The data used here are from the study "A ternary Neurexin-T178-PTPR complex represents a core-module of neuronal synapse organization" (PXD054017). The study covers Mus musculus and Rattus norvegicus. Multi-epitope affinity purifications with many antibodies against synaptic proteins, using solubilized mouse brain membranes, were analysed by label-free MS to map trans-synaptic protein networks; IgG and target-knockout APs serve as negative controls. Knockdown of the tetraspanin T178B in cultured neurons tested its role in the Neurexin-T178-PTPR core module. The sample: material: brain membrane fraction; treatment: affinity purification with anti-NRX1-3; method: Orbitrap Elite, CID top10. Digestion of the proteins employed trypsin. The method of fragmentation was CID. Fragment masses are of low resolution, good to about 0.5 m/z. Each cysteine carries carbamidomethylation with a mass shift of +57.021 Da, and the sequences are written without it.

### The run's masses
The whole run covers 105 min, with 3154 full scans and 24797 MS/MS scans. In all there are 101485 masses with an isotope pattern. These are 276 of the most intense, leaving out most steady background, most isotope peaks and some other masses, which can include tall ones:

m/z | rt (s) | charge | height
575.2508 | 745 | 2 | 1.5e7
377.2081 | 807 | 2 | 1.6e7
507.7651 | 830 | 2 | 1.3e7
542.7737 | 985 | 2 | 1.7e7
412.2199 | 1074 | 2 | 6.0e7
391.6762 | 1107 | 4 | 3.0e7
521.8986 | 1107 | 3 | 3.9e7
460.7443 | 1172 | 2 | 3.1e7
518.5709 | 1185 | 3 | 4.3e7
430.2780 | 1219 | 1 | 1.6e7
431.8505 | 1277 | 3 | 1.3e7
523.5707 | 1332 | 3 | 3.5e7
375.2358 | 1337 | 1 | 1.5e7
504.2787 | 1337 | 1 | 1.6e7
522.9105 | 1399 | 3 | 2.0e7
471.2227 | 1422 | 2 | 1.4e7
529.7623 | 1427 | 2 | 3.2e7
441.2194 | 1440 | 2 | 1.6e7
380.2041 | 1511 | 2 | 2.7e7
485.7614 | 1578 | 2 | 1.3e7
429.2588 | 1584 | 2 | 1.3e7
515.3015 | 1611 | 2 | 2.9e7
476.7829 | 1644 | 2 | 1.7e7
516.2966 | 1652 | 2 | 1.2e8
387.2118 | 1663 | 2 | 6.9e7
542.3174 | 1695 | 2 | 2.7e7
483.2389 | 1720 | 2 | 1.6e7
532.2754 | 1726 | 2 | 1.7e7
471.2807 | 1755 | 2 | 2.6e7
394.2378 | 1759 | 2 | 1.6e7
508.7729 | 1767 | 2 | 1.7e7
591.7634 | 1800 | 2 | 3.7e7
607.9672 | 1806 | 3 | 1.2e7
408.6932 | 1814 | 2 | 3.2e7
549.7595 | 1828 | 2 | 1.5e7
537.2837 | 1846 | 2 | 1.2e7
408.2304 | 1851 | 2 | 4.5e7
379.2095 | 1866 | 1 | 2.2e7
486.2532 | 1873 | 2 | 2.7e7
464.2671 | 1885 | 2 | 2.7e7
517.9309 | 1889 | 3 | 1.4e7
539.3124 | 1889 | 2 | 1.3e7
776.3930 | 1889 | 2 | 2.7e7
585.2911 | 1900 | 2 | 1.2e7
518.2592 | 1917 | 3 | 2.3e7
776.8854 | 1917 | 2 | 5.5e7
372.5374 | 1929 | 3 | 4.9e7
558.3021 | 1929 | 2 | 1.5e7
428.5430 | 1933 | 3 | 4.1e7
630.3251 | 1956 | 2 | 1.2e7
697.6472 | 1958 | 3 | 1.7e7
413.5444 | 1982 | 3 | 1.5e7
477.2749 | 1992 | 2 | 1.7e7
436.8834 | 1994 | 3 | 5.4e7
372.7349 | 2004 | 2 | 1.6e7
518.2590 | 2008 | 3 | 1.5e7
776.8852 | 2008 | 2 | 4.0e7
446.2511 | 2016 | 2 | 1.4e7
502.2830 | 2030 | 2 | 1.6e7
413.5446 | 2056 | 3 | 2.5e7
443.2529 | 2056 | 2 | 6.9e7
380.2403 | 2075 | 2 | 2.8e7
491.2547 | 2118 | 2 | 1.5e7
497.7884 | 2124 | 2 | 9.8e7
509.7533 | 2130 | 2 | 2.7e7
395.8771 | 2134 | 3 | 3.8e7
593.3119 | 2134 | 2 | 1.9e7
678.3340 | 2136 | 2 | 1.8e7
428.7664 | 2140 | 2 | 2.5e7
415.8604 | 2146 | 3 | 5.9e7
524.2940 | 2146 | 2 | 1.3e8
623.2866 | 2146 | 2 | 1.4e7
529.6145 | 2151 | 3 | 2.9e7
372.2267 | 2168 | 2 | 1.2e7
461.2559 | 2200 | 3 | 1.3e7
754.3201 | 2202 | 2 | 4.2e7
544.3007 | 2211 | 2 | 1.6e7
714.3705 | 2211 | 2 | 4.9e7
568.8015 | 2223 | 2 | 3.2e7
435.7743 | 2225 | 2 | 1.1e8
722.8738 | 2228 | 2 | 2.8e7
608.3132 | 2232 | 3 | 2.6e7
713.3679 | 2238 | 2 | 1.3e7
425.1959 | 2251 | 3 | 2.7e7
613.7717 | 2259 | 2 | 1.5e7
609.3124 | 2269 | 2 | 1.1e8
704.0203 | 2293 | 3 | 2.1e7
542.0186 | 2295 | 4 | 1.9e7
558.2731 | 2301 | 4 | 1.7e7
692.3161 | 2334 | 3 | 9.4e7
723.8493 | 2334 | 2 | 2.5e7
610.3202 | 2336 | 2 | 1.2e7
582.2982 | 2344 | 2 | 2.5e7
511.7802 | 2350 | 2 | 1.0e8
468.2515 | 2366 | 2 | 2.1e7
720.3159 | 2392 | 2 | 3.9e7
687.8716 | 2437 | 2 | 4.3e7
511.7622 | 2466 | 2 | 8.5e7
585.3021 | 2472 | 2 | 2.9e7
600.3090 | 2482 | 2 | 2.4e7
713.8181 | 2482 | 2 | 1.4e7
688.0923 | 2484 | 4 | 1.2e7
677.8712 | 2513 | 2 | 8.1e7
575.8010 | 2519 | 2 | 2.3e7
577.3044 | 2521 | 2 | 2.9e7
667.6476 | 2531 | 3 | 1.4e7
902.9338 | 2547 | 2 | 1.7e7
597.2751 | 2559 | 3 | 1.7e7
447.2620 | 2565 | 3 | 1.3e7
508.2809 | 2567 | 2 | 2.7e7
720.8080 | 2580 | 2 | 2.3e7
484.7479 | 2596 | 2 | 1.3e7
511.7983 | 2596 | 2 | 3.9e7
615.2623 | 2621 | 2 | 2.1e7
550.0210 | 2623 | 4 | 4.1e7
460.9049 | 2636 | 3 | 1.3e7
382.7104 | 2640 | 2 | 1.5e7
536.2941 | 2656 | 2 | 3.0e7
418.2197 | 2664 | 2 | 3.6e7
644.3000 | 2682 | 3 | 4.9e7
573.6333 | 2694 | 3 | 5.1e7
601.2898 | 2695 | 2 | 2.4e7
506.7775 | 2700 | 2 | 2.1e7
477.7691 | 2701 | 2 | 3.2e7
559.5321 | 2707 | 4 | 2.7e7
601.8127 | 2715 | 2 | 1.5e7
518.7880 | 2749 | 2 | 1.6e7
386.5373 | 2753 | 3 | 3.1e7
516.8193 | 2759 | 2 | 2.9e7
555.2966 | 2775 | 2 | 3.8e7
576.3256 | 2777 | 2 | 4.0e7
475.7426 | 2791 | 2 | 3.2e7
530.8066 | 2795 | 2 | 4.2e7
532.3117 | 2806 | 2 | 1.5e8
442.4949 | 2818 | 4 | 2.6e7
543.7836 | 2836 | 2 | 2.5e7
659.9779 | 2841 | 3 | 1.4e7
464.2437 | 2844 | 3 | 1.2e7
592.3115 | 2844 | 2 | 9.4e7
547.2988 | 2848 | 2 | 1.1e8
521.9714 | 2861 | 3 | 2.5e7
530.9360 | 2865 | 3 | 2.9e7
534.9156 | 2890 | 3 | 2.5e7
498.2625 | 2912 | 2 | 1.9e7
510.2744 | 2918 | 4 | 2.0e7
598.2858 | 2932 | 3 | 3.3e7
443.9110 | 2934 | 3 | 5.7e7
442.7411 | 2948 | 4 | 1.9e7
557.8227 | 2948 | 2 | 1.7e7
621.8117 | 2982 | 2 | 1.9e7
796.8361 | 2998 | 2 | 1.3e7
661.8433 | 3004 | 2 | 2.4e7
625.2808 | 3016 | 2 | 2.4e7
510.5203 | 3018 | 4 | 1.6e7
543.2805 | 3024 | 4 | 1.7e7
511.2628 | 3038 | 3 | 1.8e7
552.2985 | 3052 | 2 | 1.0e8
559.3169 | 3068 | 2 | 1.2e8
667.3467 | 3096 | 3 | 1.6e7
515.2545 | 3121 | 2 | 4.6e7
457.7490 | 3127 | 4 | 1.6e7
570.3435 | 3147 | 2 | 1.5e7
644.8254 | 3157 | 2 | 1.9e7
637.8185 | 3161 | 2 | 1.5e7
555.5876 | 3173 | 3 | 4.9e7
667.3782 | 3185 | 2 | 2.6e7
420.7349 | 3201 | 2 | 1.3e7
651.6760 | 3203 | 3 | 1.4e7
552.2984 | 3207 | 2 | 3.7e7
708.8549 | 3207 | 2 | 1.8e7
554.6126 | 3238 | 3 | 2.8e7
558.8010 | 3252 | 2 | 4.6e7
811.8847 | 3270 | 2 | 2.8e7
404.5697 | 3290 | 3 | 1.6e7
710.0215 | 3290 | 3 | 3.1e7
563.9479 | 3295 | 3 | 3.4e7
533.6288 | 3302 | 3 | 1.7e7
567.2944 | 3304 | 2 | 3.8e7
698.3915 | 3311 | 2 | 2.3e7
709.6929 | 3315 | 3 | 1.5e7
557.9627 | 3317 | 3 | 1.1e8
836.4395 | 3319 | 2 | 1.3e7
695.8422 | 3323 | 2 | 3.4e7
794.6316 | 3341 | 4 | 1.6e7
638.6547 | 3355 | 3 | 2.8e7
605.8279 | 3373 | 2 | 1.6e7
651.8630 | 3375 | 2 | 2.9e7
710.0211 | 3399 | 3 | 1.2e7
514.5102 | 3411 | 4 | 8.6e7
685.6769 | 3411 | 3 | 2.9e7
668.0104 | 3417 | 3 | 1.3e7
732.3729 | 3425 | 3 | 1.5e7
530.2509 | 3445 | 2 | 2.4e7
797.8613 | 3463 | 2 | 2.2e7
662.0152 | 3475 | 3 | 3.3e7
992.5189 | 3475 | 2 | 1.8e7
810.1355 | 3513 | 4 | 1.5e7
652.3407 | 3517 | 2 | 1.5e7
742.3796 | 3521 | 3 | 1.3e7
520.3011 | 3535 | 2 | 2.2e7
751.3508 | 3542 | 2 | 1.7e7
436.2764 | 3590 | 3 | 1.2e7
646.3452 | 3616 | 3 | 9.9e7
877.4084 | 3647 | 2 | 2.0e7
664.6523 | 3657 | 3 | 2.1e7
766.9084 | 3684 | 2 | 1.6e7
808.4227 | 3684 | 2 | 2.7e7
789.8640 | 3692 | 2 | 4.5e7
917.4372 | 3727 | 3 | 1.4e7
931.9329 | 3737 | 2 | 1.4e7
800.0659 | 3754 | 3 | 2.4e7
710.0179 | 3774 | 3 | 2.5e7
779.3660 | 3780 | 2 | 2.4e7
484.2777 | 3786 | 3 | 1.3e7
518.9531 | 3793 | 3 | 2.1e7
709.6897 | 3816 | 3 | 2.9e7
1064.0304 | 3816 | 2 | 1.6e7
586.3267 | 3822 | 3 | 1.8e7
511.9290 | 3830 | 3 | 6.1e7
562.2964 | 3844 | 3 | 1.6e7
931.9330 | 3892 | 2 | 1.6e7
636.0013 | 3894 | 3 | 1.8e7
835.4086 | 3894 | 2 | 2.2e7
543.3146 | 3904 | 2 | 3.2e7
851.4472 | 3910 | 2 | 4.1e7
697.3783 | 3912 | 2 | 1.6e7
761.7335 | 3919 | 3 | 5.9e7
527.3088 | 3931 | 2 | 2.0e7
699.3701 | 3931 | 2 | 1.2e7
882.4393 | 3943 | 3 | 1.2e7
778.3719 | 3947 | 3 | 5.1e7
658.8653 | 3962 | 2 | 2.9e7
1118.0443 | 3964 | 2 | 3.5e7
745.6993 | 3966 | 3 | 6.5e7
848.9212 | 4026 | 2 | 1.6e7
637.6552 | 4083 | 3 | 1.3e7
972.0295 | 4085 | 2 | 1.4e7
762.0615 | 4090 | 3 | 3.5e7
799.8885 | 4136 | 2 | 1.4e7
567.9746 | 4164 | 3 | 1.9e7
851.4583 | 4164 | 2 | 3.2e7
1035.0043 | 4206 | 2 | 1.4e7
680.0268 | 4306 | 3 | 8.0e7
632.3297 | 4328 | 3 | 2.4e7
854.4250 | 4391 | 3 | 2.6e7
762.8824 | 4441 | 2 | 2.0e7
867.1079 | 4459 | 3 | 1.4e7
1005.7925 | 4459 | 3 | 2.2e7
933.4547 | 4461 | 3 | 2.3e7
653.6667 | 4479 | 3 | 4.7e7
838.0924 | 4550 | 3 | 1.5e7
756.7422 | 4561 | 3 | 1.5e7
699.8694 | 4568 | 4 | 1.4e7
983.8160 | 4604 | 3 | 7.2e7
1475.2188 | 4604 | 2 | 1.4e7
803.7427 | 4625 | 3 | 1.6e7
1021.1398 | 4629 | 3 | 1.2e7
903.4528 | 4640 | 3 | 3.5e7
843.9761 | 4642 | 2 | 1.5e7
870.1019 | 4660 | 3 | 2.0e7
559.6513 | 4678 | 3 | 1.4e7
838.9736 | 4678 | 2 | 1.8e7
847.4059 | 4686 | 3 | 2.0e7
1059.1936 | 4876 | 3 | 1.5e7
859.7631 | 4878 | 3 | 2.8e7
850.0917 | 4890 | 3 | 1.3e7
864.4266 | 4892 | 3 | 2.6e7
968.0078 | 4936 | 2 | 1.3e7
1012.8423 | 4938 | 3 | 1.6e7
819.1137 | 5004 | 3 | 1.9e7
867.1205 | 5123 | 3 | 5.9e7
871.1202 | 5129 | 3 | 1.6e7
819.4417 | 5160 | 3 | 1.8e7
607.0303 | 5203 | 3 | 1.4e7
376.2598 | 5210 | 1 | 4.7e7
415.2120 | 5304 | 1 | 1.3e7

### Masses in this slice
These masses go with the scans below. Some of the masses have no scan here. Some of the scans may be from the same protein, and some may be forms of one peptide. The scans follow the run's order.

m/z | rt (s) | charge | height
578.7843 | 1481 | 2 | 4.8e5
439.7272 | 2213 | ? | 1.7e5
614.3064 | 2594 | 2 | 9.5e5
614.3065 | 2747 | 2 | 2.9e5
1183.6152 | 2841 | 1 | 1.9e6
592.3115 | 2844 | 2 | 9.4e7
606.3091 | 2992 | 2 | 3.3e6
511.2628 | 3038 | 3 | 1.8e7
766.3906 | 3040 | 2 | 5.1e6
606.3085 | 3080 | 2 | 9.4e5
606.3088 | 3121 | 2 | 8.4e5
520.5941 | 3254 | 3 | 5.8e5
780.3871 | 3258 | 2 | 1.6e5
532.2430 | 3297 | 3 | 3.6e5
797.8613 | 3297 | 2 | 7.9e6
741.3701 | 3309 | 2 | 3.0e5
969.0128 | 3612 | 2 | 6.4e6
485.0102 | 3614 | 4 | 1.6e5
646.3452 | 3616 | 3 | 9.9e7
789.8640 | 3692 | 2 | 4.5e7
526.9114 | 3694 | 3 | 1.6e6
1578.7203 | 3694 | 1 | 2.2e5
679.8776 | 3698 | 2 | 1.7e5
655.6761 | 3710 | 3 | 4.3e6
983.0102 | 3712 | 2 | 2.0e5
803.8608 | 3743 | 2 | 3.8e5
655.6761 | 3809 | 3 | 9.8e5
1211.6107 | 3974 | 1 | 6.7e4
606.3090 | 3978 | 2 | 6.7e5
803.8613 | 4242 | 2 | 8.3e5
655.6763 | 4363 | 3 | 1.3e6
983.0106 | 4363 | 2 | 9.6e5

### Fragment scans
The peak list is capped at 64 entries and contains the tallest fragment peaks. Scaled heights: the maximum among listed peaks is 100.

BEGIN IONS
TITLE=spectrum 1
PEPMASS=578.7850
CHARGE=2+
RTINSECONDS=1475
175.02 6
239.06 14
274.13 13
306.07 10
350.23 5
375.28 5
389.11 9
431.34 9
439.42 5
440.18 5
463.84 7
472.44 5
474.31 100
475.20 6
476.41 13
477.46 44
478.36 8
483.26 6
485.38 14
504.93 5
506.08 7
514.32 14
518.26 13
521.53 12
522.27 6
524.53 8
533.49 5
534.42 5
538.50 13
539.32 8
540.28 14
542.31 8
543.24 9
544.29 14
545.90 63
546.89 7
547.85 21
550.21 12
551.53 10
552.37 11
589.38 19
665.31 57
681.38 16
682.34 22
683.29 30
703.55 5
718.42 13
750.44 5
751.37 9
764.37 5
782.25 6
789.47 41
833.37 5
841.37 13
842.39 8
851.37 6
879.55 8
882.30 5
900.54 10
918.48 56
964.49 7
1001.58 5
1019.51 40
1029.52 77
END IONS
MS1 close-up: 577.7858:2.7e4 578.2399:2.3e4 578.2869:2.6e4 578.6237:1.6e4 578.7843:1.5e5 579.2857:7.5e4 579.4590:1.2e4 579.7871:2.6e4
Explained peaks: 175.02 (y1); 239.06 (b2); 350.23 (b3-H2O); 375.28 (y3); 474.31 (y4); 475.20 (y4 13C); 540.28 (a5); 550.21 (b5-H2O); 589.38 (y5); 665.31 (b6-H2O); 683.29 (b6); 718.42 (y6); 764.37 (b7-H2O); 782.25 (b7); 789.47 (y7); 841.37 (a8); 851.37 (b8-H2O); 900.54 (y8-H2O); 918.48 (y8); 964.49 (b9-H2O); 1001.58 (y9-H2O); 1019.51 (y9)
Proposed peptide: HTEAEDVSLR (0.99)
Protein: Neurexin-1 (Nrxn1, Q9CS84) (or a close relative)

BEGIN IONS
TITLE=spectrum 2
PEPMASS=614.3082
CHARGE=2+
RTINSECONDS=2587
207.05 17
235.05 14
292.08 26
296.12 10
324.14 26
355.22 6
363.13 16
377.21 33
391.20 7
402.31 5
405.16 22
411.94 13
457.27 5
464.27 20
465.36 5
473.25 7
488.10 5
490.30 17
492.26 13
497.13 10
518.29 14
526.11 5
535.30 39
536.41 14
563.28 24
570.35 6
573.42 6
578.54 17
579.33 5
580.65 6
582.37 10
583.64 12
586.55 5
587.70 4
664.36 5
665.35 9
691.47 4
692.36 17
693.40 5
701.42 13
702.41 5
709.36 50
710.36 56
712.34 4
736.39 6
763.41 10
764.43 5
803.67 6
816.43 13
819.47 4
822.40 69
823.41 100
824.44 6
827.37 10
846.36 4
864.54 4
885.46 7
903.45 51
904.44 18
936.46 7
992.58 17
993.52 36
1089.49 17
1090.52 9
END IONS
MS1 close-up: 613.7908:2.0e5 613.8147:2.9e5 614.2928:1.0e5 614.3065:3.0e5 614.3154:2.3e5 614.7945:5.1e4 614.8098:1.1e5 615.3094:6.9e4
Explained peaks: 207.05 (a2); 235.05 (b2); 292.08 (b3); 377.21 (a4); 391.20 (y3); 405.16 (b4); 490.30 (a5); 492.26 (y4); 518.29 (b5); 563.28 (y5); 665.35 (b6); 692.36 (y6-H2O); 693.40 (y6-H2O 13C); 710.36 (y6); 736.39 (b7); 819.47 (b8-H2O); 823.41 (y7); 824.44 (y7 13C); 936.46 (y8); 993.52 (y9)
Proposed peptide: AYGILM[Oxidation]ATTS[Formyl]R (0.50); or AYGILM[Oxidation]ATT[Formyl]SR (0.25); or AYGILM[Oxidation]AT[Formyl]TSR (0.10)
Protein: Neurexin-1 (Nrxn1, Q9CS84)

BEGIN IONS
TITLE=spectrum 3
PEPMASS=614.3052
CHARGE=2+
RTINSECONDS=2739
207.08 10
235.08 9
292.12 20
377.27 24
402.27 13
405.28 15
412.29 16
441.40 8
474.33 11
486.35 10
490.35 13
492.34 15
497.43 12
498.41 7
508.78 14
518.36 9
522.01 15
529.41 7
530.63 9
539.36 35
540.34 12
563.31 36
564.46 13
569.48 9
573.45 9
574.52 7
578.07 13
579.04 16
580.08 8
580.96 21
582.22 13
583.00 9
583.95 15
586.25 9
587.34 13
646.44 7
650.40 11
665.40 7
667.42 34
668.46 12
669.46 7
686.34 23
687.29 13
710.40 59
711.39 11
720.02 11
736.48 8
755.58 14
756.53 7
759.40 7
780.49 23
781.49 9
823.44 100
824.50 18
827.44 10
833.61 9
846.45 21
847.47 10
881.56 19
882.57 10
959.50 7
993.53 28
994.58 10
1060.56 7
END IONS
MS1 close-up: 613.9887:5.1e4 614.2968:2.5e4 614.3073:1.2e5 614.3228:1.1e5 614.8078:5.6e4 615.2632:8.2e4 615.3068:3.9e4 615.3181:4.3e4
Explained peaks: 207.08 (a2); 235.08 (b2); 292.12 (b3); 377.27 (a4); 405.28 (b4); 412.29 (y7²⁺); 490.35 (a5); 492.34 (y4); 497.43 (y9²⁺); 518.36 (b5); 563.31 (y5); 564.46 (y5 13C); 579.04 (y10²⁺); 665.40 (b6); 710.40 (y6); 711.39 (y6 13C); 736.48 (b7); 823.44 (y7); 824.50 (y7 13C); 993.53 (y9); 994.58 (y9 13C)
Proposed peptide: AYGILM[Oxidation]AT[Formyl]TSR (0.50); or AYGILM[Oxidation]ATTS[Formyl]R (0.25); or AYGILM[Oxidation]ATT[Formyl]SR (0.15)
Protein: Neurexin-1 (Nrxn1, Q9CS84)

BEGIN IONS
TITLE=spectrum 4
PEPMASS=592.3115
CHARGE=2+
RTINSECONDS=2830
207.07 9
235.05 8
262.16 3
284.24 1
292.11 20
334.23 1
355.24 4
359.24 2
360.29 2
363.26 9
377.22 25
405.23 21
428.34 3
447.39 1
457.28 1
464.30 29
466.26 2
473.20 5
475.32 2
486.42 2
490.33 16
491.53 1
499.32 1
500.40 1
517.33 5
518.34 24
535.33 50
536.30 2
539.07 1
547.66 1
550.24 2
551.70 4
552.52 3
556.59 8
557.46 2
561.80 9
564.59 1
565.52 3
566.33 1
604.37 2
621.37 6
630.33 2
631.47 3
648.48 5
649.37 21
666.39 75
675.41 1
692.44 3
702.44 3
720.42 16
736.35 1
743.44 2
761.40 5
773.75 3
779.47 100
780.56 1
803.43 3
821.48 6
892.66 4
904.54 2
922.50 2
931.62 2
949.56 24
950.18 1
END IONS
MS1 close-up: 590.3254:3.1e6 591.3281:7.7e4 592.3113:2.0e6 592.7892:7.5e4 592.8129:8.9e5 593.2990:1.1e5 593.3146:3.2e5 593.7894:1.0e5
Explained peaks: 207.07 (a2); 235.05 (b2); 262.16 (y2); 292.11 (b3); 363.26 (y3); 377.22 (a4); 405.23 (b4); 464.30 (y4); 475.32 (y9²⁺); 490.33 (a5); 517.33 (y5-H2O); 518.34 (b5); 535.33 (y5); 536.30 (y5 13C); 621.37 (a6); 631.47 (b6-H2O); 648.48 (y6-H2O); 649.37 (b6); 666.39 (y6); 692.44 (a7); 702.44 (b7-H2O); 720.42 (b7); 761.40 (y7-H2O); 779.47 (y7); 780.56 (y7 13C); 803.43 (b8-H2O); 821.48 (b8); 892.66 (y8); 904.54 (b9-H2O); 922.50 (b9); 949.56 (y9)
Proposed peptide: AYGILMATTSR (0.99)
Protein: Neurexin-1 (Nrxn1, Q9CS84)

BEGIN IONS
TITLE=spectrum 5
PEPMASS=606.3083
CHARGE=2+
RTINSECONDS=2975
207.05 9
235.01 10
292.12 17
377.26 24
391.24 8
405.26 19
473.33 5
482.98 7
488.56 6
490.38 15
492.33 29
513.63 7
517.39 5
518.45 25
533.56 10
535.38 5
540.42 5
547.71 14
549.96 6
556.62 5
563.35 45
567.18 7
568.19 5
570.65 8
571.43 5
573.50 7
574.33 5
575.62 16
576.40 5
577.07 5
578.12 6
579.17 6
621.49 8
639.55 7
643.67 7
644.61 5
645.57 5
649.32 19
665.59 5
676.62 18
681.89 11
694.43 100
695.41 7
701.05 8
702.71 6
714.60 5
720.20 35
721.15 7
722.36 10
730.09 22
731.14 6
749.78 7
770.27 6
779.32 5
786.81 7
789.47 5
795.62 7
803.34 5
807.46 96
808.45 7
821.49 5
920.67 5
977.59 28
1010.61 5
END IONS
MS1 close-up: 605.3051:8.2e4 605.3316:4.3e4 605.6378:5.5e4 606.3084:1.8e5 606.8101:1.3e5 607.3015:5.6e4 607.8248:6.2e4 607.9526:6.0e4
Against scan 4, the neutral mass is about 27.99 Da heavier. Shared peaks include scan 4's b2, b3, b4, b5, b6 and b8. Shifted by that mass: scan 4's y3 to 391.24, y4 to 492.33, y5 to 563.35, y6 to 694.43, y7 to 807.46.
Explained peaks: 207.05 (a2); 235.01 (b2); 292.12 (b3); 377.26 (a4); 391.24 (y3); 405.26 (b4); 490.38 (a5); 492.33 (y4); 518.45 (b5); 563.35 (y5); 649.32 (b6); 694.43 (y6); 695.41 (y6 13C); 789.47 (y7-H2O); 807.46 (y7); 808.45 (y7 13C); 821.49 (b8); 920.67 (y8); 977.59 (y9)
Proposed peptide: AYGILMATTS[Formyl]R (0.60); or AYGILMATT[Formyl]SR (0.30)
Protein: Neurexin-1 (Nrxn1, Q9CS84)

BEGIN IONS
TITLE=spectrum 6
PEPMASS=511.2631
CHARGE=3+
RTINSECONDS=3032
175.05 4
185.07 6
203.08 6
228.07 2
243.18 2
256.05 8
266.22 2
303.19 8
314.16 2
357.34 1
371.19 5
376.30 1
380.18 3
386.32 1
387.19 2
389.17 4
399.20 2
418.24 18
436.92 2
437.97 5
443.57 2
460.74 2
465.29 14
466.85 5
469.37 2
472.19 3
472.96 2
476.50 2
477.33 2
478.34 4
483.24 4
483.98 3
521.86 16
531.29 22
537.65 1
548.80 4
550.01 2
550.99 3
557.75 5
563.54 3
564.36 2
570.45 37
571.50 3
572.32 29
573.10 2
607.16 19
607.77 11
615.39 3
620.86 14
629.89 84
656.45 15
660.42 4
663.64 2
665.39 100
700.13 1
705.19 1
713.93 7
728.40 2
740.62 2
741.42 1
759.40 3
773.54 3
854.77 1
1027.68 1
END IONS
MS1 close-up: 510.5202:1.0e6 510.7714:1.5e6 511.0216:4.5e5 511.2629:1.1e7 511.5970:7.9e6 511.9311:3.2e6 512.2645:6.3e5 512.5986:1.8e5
Explained peaks: 185.07 (b2-H2O); 203.08 (b2); 256.05 (b3-H2O); 303.19 (y3); 380.18 (b7²⁺); 389.17 (b4); 418.24 (y4); 465.29 (y8²⁺); 472.19 (b5-H2O); 521.86 (y9²⁺); 531.29 (y5); 548.80 (b10-H2O²⁺); 557.75 (b10²⁺); 572.32 (y10²⁺); 615.39 (b11²⁺); 620.86 (y11-H2O²⁺); 629.89 (y11²⁺); 656.45 (y12-H2O²⁺); 660.42 (y6); 665.39 (y12²⁺); 759.40 (b7); 773.54 (y7)
Proposed peptide: DSADTLRLELDAGR (0.99)
Protein: Neurexin-1 (Nrxn1, Q9CS84)

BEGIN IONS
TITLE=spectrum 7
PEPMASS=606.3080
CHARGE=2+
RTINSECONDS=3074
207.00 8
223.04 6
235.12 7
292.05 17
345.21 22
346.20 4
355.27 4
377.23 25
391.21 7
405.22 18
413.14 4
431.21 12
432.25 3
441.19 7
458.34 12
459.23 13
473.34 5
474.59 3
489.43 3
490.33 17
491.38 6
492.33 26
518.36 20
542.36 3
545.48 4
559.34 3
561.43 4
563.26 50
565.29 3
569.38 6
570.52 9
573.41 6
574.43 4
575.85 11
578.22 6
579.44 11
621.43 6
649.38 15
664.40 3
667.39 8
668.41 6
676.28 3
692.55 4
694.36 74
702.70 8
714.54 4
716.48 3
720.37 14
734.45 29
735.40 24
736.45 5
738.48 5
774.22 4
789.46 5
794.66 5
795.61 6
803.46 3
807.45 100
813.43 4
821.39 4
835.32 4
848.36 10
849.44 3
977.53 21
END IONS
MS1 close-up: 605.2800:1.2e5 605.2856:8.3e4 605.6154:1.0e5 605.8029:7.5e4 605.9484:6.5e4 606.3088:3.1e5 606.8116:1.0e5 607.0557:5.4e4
Relative to scan 4, the neutral mass is about 27.99 Da heavier. The peaks in common include scan 4's b2, b3, b4, b5, b6, b7 and b8. Shifted by that mass: that scan's y3 to 391.21, y4 to 492.33, y5 to 563.26, y6 to 694.36, y7 to 807.45.
Explained peaks: 235.12 (b2); 292.05 (b3); 377.23 (a4); 391.21 (y3); 405.22 (b4); 489.43 (y9²⁺); 490.33 (a5); 492.33 (y4); 518.36 (b5); 563.26 (y5); 649.38 (b6); 676.28 (y6-H2O); 694.36 (y6); 720.37 (b7); 789.46 (y7-H2O); 803.46 (b8-H2O); 807.45 (y7); 821.39 (b8); 977.53 (y9)
Proposed peptide: AYGILMATTS[Formyl]R (0.55); or AYGILMATT[Formyl]SR (0.30)
Protein: Neurexin-1 (Nrxn1, Q9CS84)

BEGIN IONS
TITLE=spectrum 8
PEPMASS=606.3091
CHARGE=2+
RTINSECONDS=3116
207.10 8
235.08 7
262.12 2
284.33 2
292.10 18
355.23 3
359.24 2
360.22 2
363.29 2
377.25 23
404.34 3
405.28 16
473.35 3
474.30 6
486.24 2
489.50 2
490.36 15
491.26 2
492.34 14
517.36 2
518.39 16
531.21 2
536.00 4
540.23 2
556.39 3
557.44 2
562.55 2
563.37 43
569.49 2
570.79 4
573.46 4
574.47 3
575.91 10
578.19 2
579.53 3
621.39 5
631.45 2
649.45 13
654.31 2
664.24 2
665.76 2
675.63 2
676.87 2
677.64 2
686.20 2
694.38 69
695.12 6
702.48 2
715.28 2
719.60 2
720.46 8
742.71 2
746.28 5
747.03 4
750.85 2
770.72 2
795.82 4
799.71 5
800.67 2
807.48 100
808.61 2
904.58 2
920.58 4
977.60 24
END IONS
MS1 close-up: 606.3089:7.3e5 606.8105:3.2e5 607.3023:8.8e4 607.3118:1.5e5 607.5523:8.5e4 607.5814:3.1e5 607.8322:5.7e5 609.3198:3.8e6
Relative to scan 4, this peptide measures about 28.00 Da heavier. Recurring here: scan 4's b2, b3, b4, b5, b6, b7 and y3. Moved by the same mass: that scan's y4 to 492.34, y5 to 563.37, y6 to 694.38, y7 to 807.48, y8 to 920.58.
Explained peaks: 207.10 (a2); 235.08 (b2); 292.10 (b3); 363.29 (y3); 377.25 (a4); 404.34 (y7²⁺); 405.28 (b4); 474.30 (y4-H2O); 489.50 (y9²⁺); 490.36 (a5); 492.34 (y4); 518.39 (b5); 563.37 (y5); 621.39 (a6); 649.45 (b6); 694.38 (y6); 702.48 (b7-H2O); 720.46 (b7); 807.48 (y7); 808.61 (y7 13C); 920.58 (y8); 977.60 (y9)
Proposed peptide: AYGILMAT[Formyl]TSR (0.70); or AYGILMATT[Formyl]SR (0.10); or AYGILMATTS[Formyl]R (0.10)
Protein: Neurexin-1 (Nrxn1, Q9CS84)

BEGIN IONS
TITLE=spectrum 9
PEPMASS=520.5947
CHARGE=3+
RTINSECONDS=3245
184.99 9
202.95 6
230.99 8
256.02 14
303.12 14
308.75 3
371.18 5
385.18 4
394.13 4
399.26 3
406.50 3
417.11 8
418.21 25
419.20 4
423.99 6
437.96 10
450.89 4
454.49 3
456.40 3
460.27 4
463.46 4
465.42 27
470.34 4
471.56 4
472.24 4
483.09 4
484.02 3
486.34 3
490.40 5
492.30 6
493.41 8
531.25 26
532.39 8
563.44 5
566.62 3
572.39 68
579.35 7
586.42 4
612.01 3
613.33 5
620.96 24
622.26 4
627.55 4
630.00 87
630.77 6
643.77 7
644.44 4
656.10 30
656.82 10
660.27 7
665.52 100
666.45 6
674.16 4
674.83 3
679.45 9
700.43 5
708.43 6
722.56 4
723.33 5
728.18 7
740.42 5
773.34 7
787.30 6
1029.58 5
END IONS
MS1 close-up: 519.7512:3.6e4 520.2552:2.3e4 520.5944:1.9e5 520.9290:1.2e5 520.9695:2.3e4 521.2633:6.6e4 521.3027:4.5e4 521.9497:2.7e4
Compared with scan 6, the neutral mass is about 27.99 Da heavier. Recurring here: that scan's y4, y5, y6, y7, y8²⁺, y10²⁺, y11²⁺ and y12²⁺. Moved by the same mass, divided by the ion's charge: that scan's b2 to 230.99, b4 to 417.11, b7 to 787.30, b7²⁺ to 394.13.
Explained peaks: 230.99 (b2); 303.12 (y3); 394.13 (b7²⁺); 417.11 (b4); 418.21 (y4); 419.20 (y4 13C); 465.42 (y8²⁺); 531.25 (y5); 532.39 (y5 13C); 572.39 (y10²⁺); 620.96 (y11-H2O²⁺ or b11-NH3²⁺); 630.00 (y11²⁺); 660.27 (y6); 665.52 (y12²⁺); 773.34 (y7); 787.30 (b7)
Proposed peptide: DS[Formyl]ADTLRLELDAGR (0.55); or [Formyl]-DSADTLRLELDAGR (0.25)
Protein: Neurexin-1 (Nrxn1, Q9CS84), if the peptide is right

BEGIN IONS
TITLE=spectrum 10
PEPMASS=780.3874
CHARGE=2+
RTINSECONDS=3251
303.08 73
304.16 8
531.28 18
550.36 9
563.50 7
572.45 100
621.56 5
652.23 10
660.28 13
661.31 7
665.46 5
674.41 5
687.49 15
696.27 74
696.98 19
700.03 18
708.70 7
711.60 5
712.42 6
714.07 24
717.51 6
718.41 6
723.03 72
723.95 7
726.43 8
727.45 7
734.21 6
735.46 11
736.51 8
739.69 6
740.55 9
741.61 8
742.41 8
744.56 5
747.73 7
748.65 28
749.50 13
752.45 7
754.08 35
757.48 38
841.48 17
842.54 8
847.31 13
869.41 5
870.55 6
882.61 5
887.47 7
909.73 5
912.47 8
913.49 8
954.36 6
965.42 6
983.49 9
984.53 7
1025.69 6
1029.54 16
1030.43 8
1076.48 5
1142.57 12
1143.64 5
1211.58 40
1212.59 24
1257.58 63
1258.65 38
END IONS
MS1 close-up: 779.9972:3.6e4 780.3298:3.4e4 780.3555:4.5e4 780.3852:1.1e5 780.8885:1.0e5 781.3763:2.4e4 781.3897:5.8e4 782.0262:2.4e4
Compared with scan 6, this peptide measures about 27.99 Da heavier. Recurring here: that scan's y3, y5, y6, y10²⁺ and y12²⁺.
Explained peaks: 303.08 (y3); 531.28 (y5); 572.45 (y10²⁺); 660.28 (y6); 661.31 (y6 13C); 665.46 (y12²⁺); 714.07 (y13-H2O²⁺); 723.03 (y13²⁺); 912.47 (y8-NH3); 1029.54 (b9); 1030.43 (b9 13C); 1142.57 (b10); 1257.58 (b11); 1258.65 (y11)
Proposed peptide: DS[Formyl]ADTLRLELDAGR (0.80); or [Formyl]-DSADTLRLELDAGR (0.05)
Protein: Neurexin-1 (Nrxn1, Q9CS84)

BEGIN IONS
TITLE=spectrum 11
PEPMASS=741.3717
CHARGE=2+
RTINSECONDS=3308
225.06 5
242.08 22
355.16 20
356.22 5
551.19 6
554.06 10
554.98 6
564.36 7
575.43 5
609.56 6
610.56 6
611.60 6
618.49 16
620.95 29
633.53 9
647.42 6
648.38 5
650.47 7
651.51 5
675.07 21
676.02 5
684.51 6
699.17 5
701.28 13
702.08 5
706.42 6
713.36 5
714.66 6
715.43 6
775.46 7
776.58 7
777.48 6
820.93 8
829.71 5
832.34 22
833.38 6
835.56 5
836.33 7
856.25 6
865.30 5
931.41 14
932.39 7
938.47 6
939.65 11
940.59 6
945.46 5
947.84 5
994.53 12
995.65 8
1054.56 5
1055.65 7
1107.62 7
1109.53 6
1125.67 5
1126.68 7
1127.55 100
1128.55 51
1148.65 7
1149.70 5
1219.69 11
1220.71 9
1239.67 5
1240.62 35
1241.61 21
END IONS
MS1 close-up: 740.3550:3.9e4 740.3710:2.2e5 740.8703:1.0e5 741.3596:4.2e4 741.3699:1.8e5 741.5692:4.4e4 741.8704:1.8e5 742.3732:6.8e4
Explained peaks: 225.06 (b2-NH3); 242.08 (b2); 355.16 (b3); 356.22 (b3 13C); 620.95 (y11²⁺); 633.53 (b6-NH3); 650.47 (b6); 675.07 (b12²⁺); 701.28 (y6); 832.34 (y7); 833.38 (y7 13C); 931.41 (y8); 932.39 (y8 13C); 1109.53 (y10-H2O); 1127.55 (y10); 1128.55 (y10 13C); 1148.65 (b10); 1149.70 (b10 13C); 1219.69 (b11); 1220.71 (b11 13C); 1240.62 (y11); 1241.61 (y11 13C)
Proposed peptide: IQLPVVMHTEAED (0.99)
Protein: Neurexin-1 (Nrxn1, Q9CS84)

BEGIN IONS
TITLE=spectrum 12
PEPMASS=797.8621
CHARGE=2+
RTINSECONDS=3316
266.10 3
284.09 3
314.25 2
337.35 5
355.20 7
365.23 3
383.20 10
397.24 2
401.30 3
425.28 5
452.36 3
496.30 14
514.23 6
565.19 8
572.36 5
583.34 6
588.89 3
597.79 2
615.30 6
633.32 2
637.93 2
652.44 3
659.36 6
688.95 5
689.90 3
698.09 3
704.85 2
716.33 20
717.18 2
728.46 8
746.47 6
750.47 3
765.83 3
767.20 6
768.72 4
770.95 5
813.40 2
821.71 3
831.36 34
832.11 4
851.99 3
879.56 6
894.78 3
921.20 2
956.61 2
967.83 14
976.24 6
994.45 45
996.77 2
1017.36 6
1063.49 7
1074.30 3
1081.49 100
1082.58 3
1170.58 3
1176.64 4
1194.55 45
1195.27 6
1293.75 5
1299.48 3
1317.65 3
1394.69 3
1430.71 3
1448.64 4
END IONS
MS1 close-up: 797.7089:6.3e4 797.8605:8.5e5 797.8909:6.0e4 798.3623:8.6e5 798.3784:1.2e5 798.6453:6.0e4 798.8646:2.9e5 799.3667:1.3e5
Explained peaks: 284.09 (b3-H2O); 383.20 (b4-H2O); 401.30 (b4); 425.28 (y3); 496.30 (b5-H2O); 514.23 (b5); 572.36 (y4); 583.34 (b6-H2O); 597.79 (y10²⁺); 659.36 (y5); 716.33 (y6); 717.18 (y6 13C); 746.47 (b7-H2O); 813.40 (y7-H2O); 831.36 (y7); 879.56 (b8); 994.45 (y8); 1063.49 (y9-H2O); 1081.49 (y9); 1082.58 (y9 13C); 1170.58 (b11); 1176.64 (y10-H2O); 1194.55 (y10); 1293.75 (y11); 1317.65 (b12); 1394.69 (y12); 1430.71 (b13-H2O); 1448.64 (b13)
Proposed peptide: EATVLSYDGSM[Oxidation]FMK (0.90); or EATVLSYDGSMYMK (0.05)
Protein: Neurexin-1 (Nrxn1, Q9CS84)

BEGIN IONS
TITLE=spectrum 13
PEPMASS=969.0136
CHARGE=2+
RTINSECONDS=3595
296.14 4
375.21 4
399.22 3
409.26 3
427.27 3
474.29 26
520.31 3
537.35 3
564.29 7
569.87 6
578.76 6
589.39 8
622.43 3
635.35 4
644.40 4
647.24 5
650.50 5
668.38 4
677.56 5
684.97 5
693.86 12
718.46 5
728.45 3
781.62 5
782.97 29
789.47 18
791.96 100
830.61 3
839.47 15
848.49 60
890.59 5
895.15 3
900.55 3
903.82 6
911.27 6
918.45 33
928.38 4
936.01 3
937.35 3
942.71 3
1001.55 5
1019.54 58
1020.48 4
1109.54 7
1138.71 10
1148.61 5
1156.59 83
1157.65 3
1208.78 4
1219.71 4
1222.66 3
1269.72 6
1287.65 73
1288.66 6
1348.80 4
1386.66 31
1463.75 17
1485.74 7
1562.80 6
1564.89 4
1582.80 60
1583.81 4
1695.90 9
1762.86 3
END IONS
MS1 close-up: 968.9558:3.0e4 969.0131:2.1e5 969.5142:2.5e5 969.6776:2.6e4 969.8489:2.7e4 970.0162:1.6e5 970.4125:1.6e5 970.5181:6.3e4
Against scan 11, the neutral mass is about 455.28 Da heavier. Recurring here: scan 11's b6, b10 and b11. Moved by the same mass: scan 11's y6 to 1156.59 (y10 here), y7 to 1287.65 (y11 here), y8 to 1386.66 (y12 here), y10 to 1582.80 (y14 here), y11 to 1695.90 (y15 here).
Explained peaks: 375.21 (y3); 474.29 (y4); 578.76 (y10²⁺); 589.39 (y5); 622.43 (a6); 635.35 (y11-H2O²⁺); 644.40 (y11²⁺); 650.50 (b6); 693.86 (y12²⁺); 718.46 (y6); 781.62 (b7); 782.97 (y14-H2O²⁺); 789.47 (y7); 791.96 (y14²⁺); 839.47 (y15-H2O²⁺); 848.49 (y15²⁺); 890.59 (a8); 918.45 (y8); 1019.54 (y9); 1020.48 (y9 13C); 1138.71 (y10-H2O); 1148.61 (b10); 1156.59 (y10); 1157.65 (y10 13C); 1219.71 (b11); 1269.72 (y11-H2O); 1287.65 (y11); 1288.66 (y11 13C); 1348.80 (b12); 1386.66 (y12); 1463.75 (b13); 1485.74 (y13); 1562.80 (b14); 1564.89 (y14-H2O); 1582.80 (y14); 1583.81 (y14 13C); 1695.90 (y15); 1762.86 (b16)
Proposed peptide: IQLPVVMHTEAEDVSLR (0.99)
Protein: Neurexin-1 (Nrxn1, Q9CS84)

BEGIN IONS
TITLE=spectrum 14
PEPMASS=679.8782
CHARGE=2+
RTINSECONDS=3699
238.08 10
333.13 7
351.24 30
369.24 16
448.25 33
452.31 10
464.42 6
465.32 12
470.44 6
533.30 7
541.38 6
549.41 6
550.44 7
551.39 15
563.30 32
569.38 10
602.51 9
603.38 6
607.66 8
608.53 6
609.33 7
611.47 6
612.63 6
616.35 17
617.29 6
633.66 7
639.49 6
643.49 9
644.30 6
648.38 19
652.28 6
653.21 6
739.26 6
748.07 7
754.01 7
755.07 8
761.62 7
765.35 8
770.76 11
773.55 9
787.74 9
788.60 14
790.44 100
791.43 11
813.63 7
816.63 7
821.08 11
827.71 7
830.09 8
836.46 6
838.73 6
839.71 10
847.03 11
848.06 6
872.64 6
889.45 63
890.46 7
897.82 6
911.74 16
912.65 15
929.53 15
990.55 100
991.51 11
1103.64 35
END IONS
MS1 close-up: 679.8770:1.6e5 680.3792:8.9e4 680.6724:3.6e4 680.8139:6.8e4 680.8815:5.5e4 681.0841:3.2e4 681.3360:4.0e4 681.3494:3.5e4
Explained peaks: 238.08 (b2-H2O); 351.24 (b3-H2O); 369.24 (b3); 448.25 (y3); 452.31 (b4-H2O); 470.44 (b4); 541.38 (a5); 551.39 (b5-H2O); 563.30 (y4); 569.38 (b5); 616.35 (y10²⁺); 790.44 (y6); 791.43 (y6 13C); 889.45 (y7); 890.46 (y7 13C); 990.55 (y8); 991.51 (y8 13C); 1103.64 (y9)
Proposed peptide: [Formyl]-VKLTVNLDCIR (0.85)
Protein: Neurexin-1 (Nrxn1, Q9CS84)

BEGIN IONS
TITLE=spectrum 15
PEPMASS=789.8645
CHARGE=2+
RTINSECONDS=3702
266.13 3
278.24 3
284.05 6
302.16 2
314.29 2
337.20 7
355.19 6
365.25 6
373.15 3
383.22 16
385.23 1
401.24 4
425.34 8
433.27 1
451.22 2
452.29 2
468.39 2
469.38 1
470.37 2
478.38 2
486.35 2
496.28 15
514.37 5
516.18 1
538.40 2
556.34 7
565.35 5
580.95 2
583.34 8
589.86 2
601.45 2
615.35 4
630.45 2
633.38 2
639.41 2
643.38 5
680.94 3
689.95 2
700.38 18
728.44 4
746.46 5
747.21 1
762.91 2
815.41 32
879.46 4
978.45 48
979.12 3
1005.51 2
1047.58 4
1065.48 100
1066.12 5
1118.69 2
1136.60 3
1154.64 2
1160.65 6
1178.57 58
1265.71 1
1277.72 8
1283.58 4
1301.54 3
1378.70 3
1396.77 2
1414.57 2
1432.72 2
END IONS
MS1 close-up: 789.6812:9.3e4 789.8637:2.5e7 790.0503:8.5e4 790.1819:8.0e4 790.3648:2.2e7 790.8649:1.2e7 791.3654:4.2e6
Against scan 12, the neutral mass is about 16.00 Da lighter. The peaks in common include scan 12's b4, b5, b8 and y3. Shifted by that mass: that scan's b12 to 1301.54, y4 to 556.34, y5 to 643.38, y6 to 700.38, y7 to 815.41.
Explained peaks: 278.24 (y2); 284.05 (b3-H2O); 302.16 (b3); 383.22 (b4-H2O); 401.24 (b4); 425.34 (y3); 496.28 (b5-H2O); 514.37 (b5); 556.34 (y4); 583.34 (b6-H2O); 601.45 (b6); 643.38 (y5); 700.38 (y6); 746.46 (b7-H2O); 815.41 (y7); 879.46 (b8); 978.45 (y8); 1005.51 (b10-H2O); 1047.58 (y9-H2O); 1065.48 (y9); 1136.60 (b11-H2O); 1160.65 (y10-H2O); 1178.57 (y10); 1277.72 (y11); 1283.58 (b12-H2O); 1301.54 (b12); 1378.70 (y12)
Proposed peptide: EATVLSYDGSMFMK (0.99)
Protein: Neurexin-1 (Nrxn1, Q9CS84)

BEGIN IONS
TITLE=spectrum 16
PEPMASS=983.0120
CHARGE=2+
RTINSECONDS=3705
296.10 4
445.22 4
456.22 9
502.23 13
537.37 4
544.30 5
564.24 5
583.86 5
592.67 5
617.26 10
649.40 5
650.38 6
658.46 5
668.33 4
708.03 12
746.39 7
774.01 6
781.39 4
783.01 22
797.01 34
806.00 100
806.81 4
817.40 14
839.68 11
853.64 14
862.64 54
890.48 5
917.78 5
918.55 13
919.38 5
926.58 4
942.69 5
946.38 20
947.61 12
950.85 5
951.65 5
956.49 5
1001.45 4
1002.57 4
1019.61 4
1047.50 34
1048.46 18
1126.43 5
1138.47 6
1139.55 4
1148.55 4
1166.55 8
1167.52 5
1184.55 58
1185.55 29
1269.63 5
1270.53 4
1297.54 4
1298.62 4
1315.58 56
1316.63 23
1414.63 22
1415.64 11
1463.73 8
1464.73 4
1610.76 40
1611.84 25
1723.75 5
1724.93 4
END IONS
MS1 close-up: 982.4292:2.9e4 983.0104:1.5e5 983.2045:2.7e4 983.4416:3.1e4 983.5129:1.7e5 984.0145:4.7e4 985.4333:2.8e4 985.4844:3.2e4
Compared with scan 13, this peptide measures about 28.00 Da heavier. Shared peaks include scan 13's b6, b7, b10 and b13. Shifted by that mass: scan 13's y4 to 502.23, y5 to 617.26, y6 to 746.39, y7 to 817.40, y8 to 946.38.
Explained peaks: 502.23 (y4); 583.86 (y10-H2O²⁺); 592.67 (y10²⁺); 617.26 (y5); 649.40 (y11-H2O²⁺); 650.38 (b6); 658.46 (y11²⁺); 708.03 (y12²⁺); 746.39 (y6); 781.39 (b7); 797.01 (y14-H2O²⁺); 806.00 (y14²⁺); 817.40 (y7); 839.68 (b15²⁺); 853.64 (y15-H2O²⁺); 862.64 (y15²⁺); 890.48 (a8); 918.55 (b8); 919.38 (b8 13C); 926.58 (y16²⁺); 946.38 (y8); 1001.45 (b9-H2O); 1019.61 (b9); 1047.50 (y9); 1048.46 (y9 13C); 1148.55 (b10); 1166.55 (y10-H2O); 1184.55 (y10); 1185.55 (y10 13C); 1297.54 (y11-H2O); 1315.58 (y11); 1316.63 (y11 13C); 1414.63 (y12); 1415.64 (y12 13C); 1463.73 (b13); 1464.73 (b13 13C); 1610.76 (y14); 1611.84 (y14 13C); 1723.75 (y15); 1724.93 (y15 13C)
Proposed peptide: IQLPVVMHTEAEDVS[Formyl]LR (0.85)
Protein: Neurexin-1 (Nrxn1, Q9CS84)

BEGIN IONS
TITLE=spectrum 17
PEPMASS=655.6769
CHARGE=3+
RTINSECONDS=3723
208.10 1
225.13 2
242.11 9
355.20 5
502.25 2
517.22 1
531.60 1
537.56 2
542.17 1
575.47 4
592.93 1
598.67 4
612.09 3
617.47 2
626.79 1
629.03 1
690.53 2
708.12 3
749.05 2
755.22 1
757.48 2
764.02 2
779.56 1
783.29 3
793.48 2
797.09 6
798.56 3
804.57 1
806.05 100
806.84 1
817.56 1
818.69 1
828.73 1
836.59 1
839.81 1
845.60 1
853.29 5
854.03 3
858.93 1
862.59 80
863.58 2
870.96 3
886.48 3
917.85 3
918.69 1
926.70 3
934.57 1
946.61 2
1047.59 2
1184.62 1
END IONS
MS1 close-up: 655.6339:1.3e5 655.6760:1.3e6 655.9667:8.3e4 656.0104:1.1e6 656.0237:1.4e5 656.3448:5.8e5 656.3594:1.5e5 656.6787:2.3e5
The same neutral mass as scan 16, at another charge and at about the same time. The peaks in common include scan 16's y5, y9, y12²⁺, y14²⁺, y15²⁺ and y16²⁺.
Explained peaks: 225.13 (b2-NH3); 242.11 (b2); 355.20 (b3); 617.47 (y5); 708.12 (y12²⁺); 757.48 (y13²⁺); 797.09 (y14-H2O²⁺); 806.05 (y14²⁺); 862.59 (y15²⁺); 926.70 (y16²⁺); 1047.59 (y9)
Proposed peptide: IQLPVVMHTEAEDVS[Formyl]LR (0.85)
Protein: Neurexin-1 (Nrxn1, Q9CS84)

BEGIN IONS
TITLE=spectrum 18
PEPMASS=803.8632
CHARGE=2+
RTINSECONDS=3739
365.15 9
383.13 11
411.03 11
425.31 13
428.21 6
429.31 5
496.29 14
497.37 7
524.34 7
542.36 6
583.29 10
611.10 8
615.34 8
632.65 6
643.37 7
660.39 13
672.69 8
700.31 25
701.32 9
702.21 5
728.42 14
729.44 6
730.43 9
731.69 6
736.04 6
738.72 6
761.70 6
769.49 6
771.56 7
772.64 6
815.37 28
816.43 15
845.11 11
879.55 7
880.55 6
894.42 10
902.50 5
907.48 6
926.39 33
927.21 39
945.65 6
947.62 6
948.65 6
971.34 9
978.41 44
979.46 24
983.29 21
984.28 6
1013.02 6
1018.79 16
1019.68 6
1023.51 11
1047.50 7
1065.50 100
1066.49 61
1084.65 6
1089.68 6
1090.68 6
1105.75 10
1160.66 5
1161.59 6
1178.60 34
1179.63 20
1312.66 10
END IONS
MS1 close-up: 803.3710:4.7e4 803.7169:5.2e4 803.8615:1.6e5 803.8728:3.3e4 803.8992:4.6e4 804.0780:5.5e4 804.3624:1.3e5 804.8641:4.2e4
Against scan 15, the neutral mass is about 28.00 Da heavier. Recurring here: scan 15's y3, y5, y6, y7, y8, y9 and y10. Moved by the same mass: scan 15's b5 to 542.36, b8 to 907.48.
Explained peaks: 425.31 (y3); 524.34 (b5-H2O); 542.36 (b5); 643.37 (y5); 700.31 (y6); 701.32 (y6 13C); 815.37 (y7); 816.43 (y7 13C); 907.48 (b8); 978.41 (y8); 979.46 (y8 13C); 1023.51 (a10); 1047.50 (y9-H2O); 1065.50 (y9); 1066.49 (y9 13C); 1160.66 (y10-H2O); 1161.59 (y10-NH3); 1178.60 (y10); 1179.63 (y10 13C)
Proposed peptide: [Formyl]-EATVLSYDGSMFMK (0.50); or EAT[Formyl]VLSYDGSMFMK (0.35)
Protein: Neurexin-1 (Nrxn1, Q9CS84)

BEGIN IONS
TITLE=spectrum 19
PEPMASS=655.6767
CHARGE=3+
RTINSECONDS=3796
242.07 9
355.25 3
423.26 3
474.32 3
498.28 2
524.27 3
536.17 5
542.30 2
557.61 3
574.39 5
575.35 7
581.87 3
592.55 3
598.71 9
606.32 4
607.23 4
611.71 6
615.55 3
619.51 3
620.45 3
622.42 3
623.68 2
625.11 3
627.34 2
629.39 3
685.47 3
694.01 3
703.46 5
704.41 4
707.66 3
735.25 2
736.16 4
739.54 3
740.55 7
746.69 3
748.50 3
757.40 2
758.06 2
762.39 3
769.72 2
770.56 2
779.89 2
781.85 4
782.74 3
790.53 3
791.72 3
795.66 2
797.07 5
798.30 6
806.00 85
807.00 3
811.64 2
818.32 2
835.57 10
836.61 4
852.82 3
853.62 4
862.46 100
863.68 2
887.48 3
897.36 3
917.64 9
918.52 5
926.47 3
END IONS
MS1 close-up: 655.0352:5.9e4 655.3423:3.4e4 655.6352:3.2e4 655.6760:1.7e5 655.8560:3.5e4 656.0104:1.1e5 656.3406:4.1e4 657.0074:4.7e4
The same precursor as scan 17. A modification may sit on another residue here, which would move the fragments between the two sites. Recurring here: that scan's b2, b3, y14²⁺ and y15²⁺.
Explained peaks: 242.07 (b2); 355.25 (b3); 474.32 (y4); 806.00 (y14²⁺); 862.46 (y15²⁺); 917.64 (y16-H2O²⁺)
Proposed peptide: IQLPVVMHT[Formyl]EAEDVSLR (0.65); or IQLPVVMHTEAEDVS[Formyl]LR (0.15)
Protein: Neurexin-1 (Nrxn1, Q9CS84), if the peptide is right

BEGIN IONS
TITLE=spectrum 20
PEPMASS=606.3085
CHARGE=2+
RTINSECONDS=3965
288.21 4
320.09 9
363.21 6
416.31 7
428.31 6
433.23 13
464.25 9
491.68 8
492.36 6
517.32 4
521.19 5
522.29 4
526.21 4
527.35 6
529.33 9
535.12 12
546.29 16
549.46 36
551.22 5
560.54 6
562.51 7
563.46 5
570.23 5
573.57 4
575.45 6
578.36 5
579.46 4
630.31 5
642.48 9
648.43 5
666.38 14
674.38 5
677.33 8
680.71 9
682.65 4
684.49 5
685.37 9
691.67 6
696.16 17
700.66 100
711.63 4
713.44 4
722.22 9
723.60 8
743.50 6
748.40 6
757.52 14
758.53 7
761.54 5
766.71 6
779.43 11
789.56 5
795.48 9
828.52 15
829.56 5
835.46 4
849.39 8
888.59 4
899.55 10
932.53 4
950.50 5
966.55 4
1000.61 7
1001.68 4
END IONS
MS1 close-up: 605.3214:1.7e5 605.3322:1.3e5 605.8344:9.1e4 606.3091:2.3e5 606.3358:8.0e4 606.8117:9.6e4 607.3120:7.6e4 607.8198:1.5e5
Relative to scan 4, this peptide measures about 27.99 Da heavier. Shared peaks include that scan's y3, y4, y6 and y7. Moved by the same mass: scan 4's b3 to 320.09, b4 to 433.23, b5 to 546.29, b6 to 677.33, b7 to 748.40.
Explained peaks: 320.09 (b3); 363.21 (y3); 433.23 (b4); 464.25 (y4); 517.32 (y5-H2O); 546.29 (b5); 666.38 (y6); 677.33 (b6); 748.40 (b7); 779.43 (y7); 849.39 (b8); 950.50 (b9)
Proposed peptide: [Formyl]-AYGILMATTSR (0.85)
Protein: Neurexin-1 (Nrxn1, Q9CS84)

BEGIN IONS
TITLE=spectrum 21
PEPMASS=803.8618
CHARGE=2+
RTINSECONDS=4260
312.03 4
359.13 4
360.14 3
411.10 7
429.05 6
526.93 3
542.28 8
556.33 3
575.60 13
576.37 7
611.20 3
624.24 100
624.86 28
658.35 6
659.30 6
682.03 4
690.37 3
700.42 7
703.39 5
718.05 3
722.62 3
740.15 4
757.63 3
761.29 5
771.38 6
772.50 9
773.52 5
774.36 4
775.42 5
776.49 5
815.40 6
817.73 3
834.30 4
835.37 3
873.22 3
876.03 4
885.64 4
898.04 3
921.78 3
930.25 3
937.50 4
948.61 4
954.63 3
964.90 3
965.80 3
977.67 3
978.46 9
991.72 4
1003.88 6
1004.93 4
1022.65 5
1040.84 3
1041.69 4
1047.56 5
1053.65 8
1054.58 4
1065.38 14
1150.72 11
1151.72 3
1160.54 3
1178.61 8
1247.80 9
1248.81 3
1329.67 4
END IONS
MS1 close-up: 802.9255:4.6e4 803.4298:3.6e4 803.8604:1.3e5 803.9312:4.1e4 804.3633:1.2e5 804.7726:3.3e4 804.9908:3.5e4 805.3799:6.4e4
Relative to scan 15, this peptide measures about 27.99 Da heavier. Shared peaks include that scan's y4, y6, y7, y8, y9 and y10. Moved by the same mass: scan 15's b5 to 542.28, b12 to 1329.67.
Explained peaks: 312.03 (b3-H2O); 411.10 (b4-H2O); 542.28 (b5); 556.33 (y4); 700.42 (y6); 815.40 (y7); 978.46 (y8); 1047.56 (y9-H2O); 1065.38 (y9); 1160.54 (y10-H2O); 1178.61 (y10); 1329.67 (b12)
Proposed peptide: [Formyl]-EATVLSYDGSMFMK (0.75); or EAT[Formyl]VLSYDGSMFMK (0.10)
Protein: Neurexin-1 (Nrxn1, Q9CS84)

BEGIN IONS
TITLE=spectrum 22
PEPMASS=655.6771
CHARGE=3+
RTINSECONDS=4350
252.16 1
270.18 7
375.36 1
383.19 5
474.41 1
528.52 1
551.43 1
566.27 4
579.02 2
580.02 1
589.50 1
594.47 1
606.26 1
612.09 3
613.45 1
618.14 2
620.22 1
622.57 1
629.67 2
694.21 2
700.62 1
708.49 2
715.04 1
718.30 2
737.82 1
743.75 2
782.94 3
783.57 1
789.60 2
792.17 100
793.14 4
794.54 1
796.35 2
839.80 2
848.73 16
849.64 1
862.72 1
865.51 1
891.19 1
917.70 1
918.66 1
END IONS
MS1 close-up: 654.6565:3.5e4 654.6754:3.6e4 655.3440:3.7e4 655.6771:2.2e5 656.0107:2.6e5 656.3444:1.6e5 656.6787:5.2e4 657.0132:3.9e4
Relative to scan 13, the neutral mass is about 28.00 Da heavier. Recurring here: scan 13's y7, y14²⁺ and y15²⁺.
Explained peaks: 383.19 (b3); 566.27 (y15³⁺); 743.75 (y13²⁺); 782.94 (y14-H2O²⁺); 789.60 (y7); 792.17 (y14²⁺); 848.73 (y15²⁺)
Proposed peptide: [Formyl]-IQLPVVMHTEAEDVSLR (0.85)
Protein: Neurexin-1 (Nrxn1, Q9CS84)

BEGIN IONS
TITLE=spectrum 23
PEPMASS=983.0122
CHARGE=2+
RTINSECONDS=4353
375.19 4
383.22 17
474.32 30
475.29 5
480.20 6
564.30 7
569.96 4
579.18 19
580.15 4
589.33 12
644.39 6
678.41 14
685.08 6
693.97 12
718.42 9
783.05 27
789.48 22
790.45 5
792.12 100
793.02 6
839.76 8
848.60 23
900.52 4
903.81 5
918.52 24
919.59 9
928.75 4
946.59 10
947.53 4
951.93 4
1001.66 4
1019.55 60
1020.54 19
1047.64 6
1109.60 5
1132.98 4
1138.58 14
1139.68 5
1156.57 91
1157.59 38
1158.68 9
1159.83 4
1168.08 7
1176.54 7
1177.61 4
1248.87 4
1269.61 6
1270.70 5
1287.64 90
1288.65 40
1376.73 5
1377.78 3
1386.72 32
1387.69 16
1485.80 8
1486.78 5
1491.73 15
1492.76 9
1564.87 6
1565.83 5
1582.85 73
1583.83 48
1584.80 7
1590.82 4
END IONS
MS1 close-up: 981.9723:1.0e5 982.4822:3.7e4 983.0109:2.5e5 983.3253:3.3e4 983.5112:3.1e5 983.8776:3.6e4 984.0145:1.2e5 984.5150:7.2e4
The same neutral mass as scan 22, at another charge and at about the same time. Recurring here: that scan's b3, y7, y14²⁺ and y15²⁺.
Explained peaks: 375.19 (y3); 383.22 (b3); 474.32 (y4); 475.29 (y4 13C); 480.20 (b4); 589.33 (y5); 644.39 (y11²⁺); 678.41 (b6); 693.97 (y12²⁺); 718.42 (y6); 783.05 (y14-H2O²⁺); 789.48 (y7); 790.45 (y7 13C); 792.12 (y14²⁺); 848.60 (y15²⁺); 900.52 (y8-H2O); 918.52 (y8); 919.59 (y8 13C); 946.59 (b8); 947.53 (b8 13C); 1001.66 (y9-H2O); 1019.55 (y9); 1020.54 (y9 13C); 1047.64 (b9); 1138.58 (y10-H2O); 1139.68 (y10-H2O 13C); 1156.57 (y10); 1157.59 (y10 13C); 1176.54 (b10); 1177.61 (b10 13C); 1269.61 (y11-H2O); 1287.64 (y11); 1288.65 (y11 13C); 1376.73 (b12); 1377.78 (b12 13C); 1386.72 (y12); 1387.69 (y12 13C); 1485.80 (y13); 1486.78 (y13 13C); 1491.73 (b13); 1492.76 (b13 13C); 1564.87 (y14-H2O); 1582.85 (y14); 1583.83 (y14 13C); 1590.82 (b14)
Proposed peptide: [Formyl]-IQLPVVMHTEAEDVSLR (0.90)
Protein: Neurexin-1 (Nrxn1, Q9CS84)

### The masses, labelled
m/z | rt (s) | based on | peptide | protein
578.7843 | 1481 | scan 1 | HTEAEDVSLR | Nrxn1 (or a close relative)
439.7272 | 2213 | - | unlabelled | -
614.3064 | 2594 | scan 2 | AYGILM[Oxidation]ATTS[Formyl]R (site uncertain) | Nrxn1
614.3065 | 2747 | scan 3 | AYGILM[Oxidation]AT[Formyl]TSR (site uncertain) | Nrxn1
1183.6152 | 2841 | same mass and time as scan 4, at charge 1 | AYGILMATTSR | Nrxn1
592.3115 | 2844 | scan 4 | AYGILMATTSR | Nrxn1
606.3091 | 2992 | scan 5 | AYGILMATTS[Formyl]R (site uncertain) | Nrxn1
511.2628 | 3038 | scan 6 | DSADTLRLELDAGR | Nrxn1
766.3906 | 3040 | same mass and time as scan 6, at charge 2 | DSADTLRLELDAGR | Nrxn1
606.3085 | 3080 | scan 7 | AYGILMATTS[Formyl]R (site uncertain) | Nrxn1
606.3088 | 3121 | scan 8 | AYGILMAT[Formyl]TSR (site uncertain) | Nrxn1
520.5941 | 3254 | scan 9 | DS[Formyl]ADTLRLELDAGR (uncertain) | Nrxn1, if the peptide is right
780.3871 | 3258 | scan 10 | DS[Formyl]ADTLRLELDAGR (site uncertain) | Nrxn1
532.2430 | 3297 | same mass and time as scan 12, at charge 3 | EATVLSYDGSM[Oxidation]FMK | Nrxn1
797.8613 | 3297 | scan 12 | EATVLSYDGSM[Oxidation]FMK | Nrxn1
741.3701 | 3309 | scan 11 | IQLPVVMHTEAED | Nrxn1
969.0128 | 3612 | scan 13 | IQLPVVMHTEAEDVSLR | Nrxn1
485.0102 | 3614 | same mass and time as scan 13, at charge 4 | IQLPVVMHTEAEDVSLR | Nrxn1
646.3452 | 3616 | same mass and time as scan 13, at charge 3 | IQLPVVMHTEAEDVSLR | Nrxn1
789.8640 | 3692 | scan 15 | EATVLSYDGSMFMK | Nrxn1
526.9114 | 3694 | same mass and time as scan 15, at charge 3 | EATVLSYDGSMFMK | Nrxn1
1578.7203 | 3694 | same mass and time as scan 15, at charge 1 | EATVLSYDGSMFMK | Nrxn1
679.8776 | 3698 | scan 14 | [Formyl]-VKLTVNLDCIR | Nrxn1
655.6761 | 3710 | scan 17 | IQLPVVMHTEAEDVS[Formyl]LR | Nrxn1
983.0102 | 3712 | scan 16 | IQLPVVMHTEAEDVS[Formyl]LR | Nrxn1
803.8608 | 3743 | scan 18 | [Formyl]-EATVLSYDGSMFMK (site uncertain) | Nrxn1
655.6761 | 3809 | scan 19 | IQLPVVMHT[Formyl]EAEDVSLR (uncertain) | Nrxn1, if the peptide is right
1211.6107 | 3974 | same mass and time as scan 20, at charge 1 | [Formyl]-AYGILMATTSR | Nrxn1
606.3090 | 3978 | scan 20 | [Formyl]-AYGILMATTSR | Nrxn1
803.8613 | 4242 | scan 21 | [Formyl]-EATVLSYDGSMFMK (site uncertain) | Nrxn1
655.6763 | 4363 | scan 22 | [Formyl]-IQLPVVMHTEAEDVSLR | Nrxn1
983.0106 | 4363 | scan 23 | [Formyl]-IQLPVVMHTEAEDVSLR | Nrxn1

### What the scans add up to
- Scans 1, 2, 3, 4, 5, 6, 7, 8, 10, 11, 12, 13, 14, 15, 16, 17, 18, 20, 21, 22 and 23: 7 peptides of Neurexin-1 (Nrxn1, Q9CS84). These scans cover residues 722-752 and 758-793 of its 1514 residues. 1 of the peptides could also come from a close relative. Scans 9 and 19 may belong here too.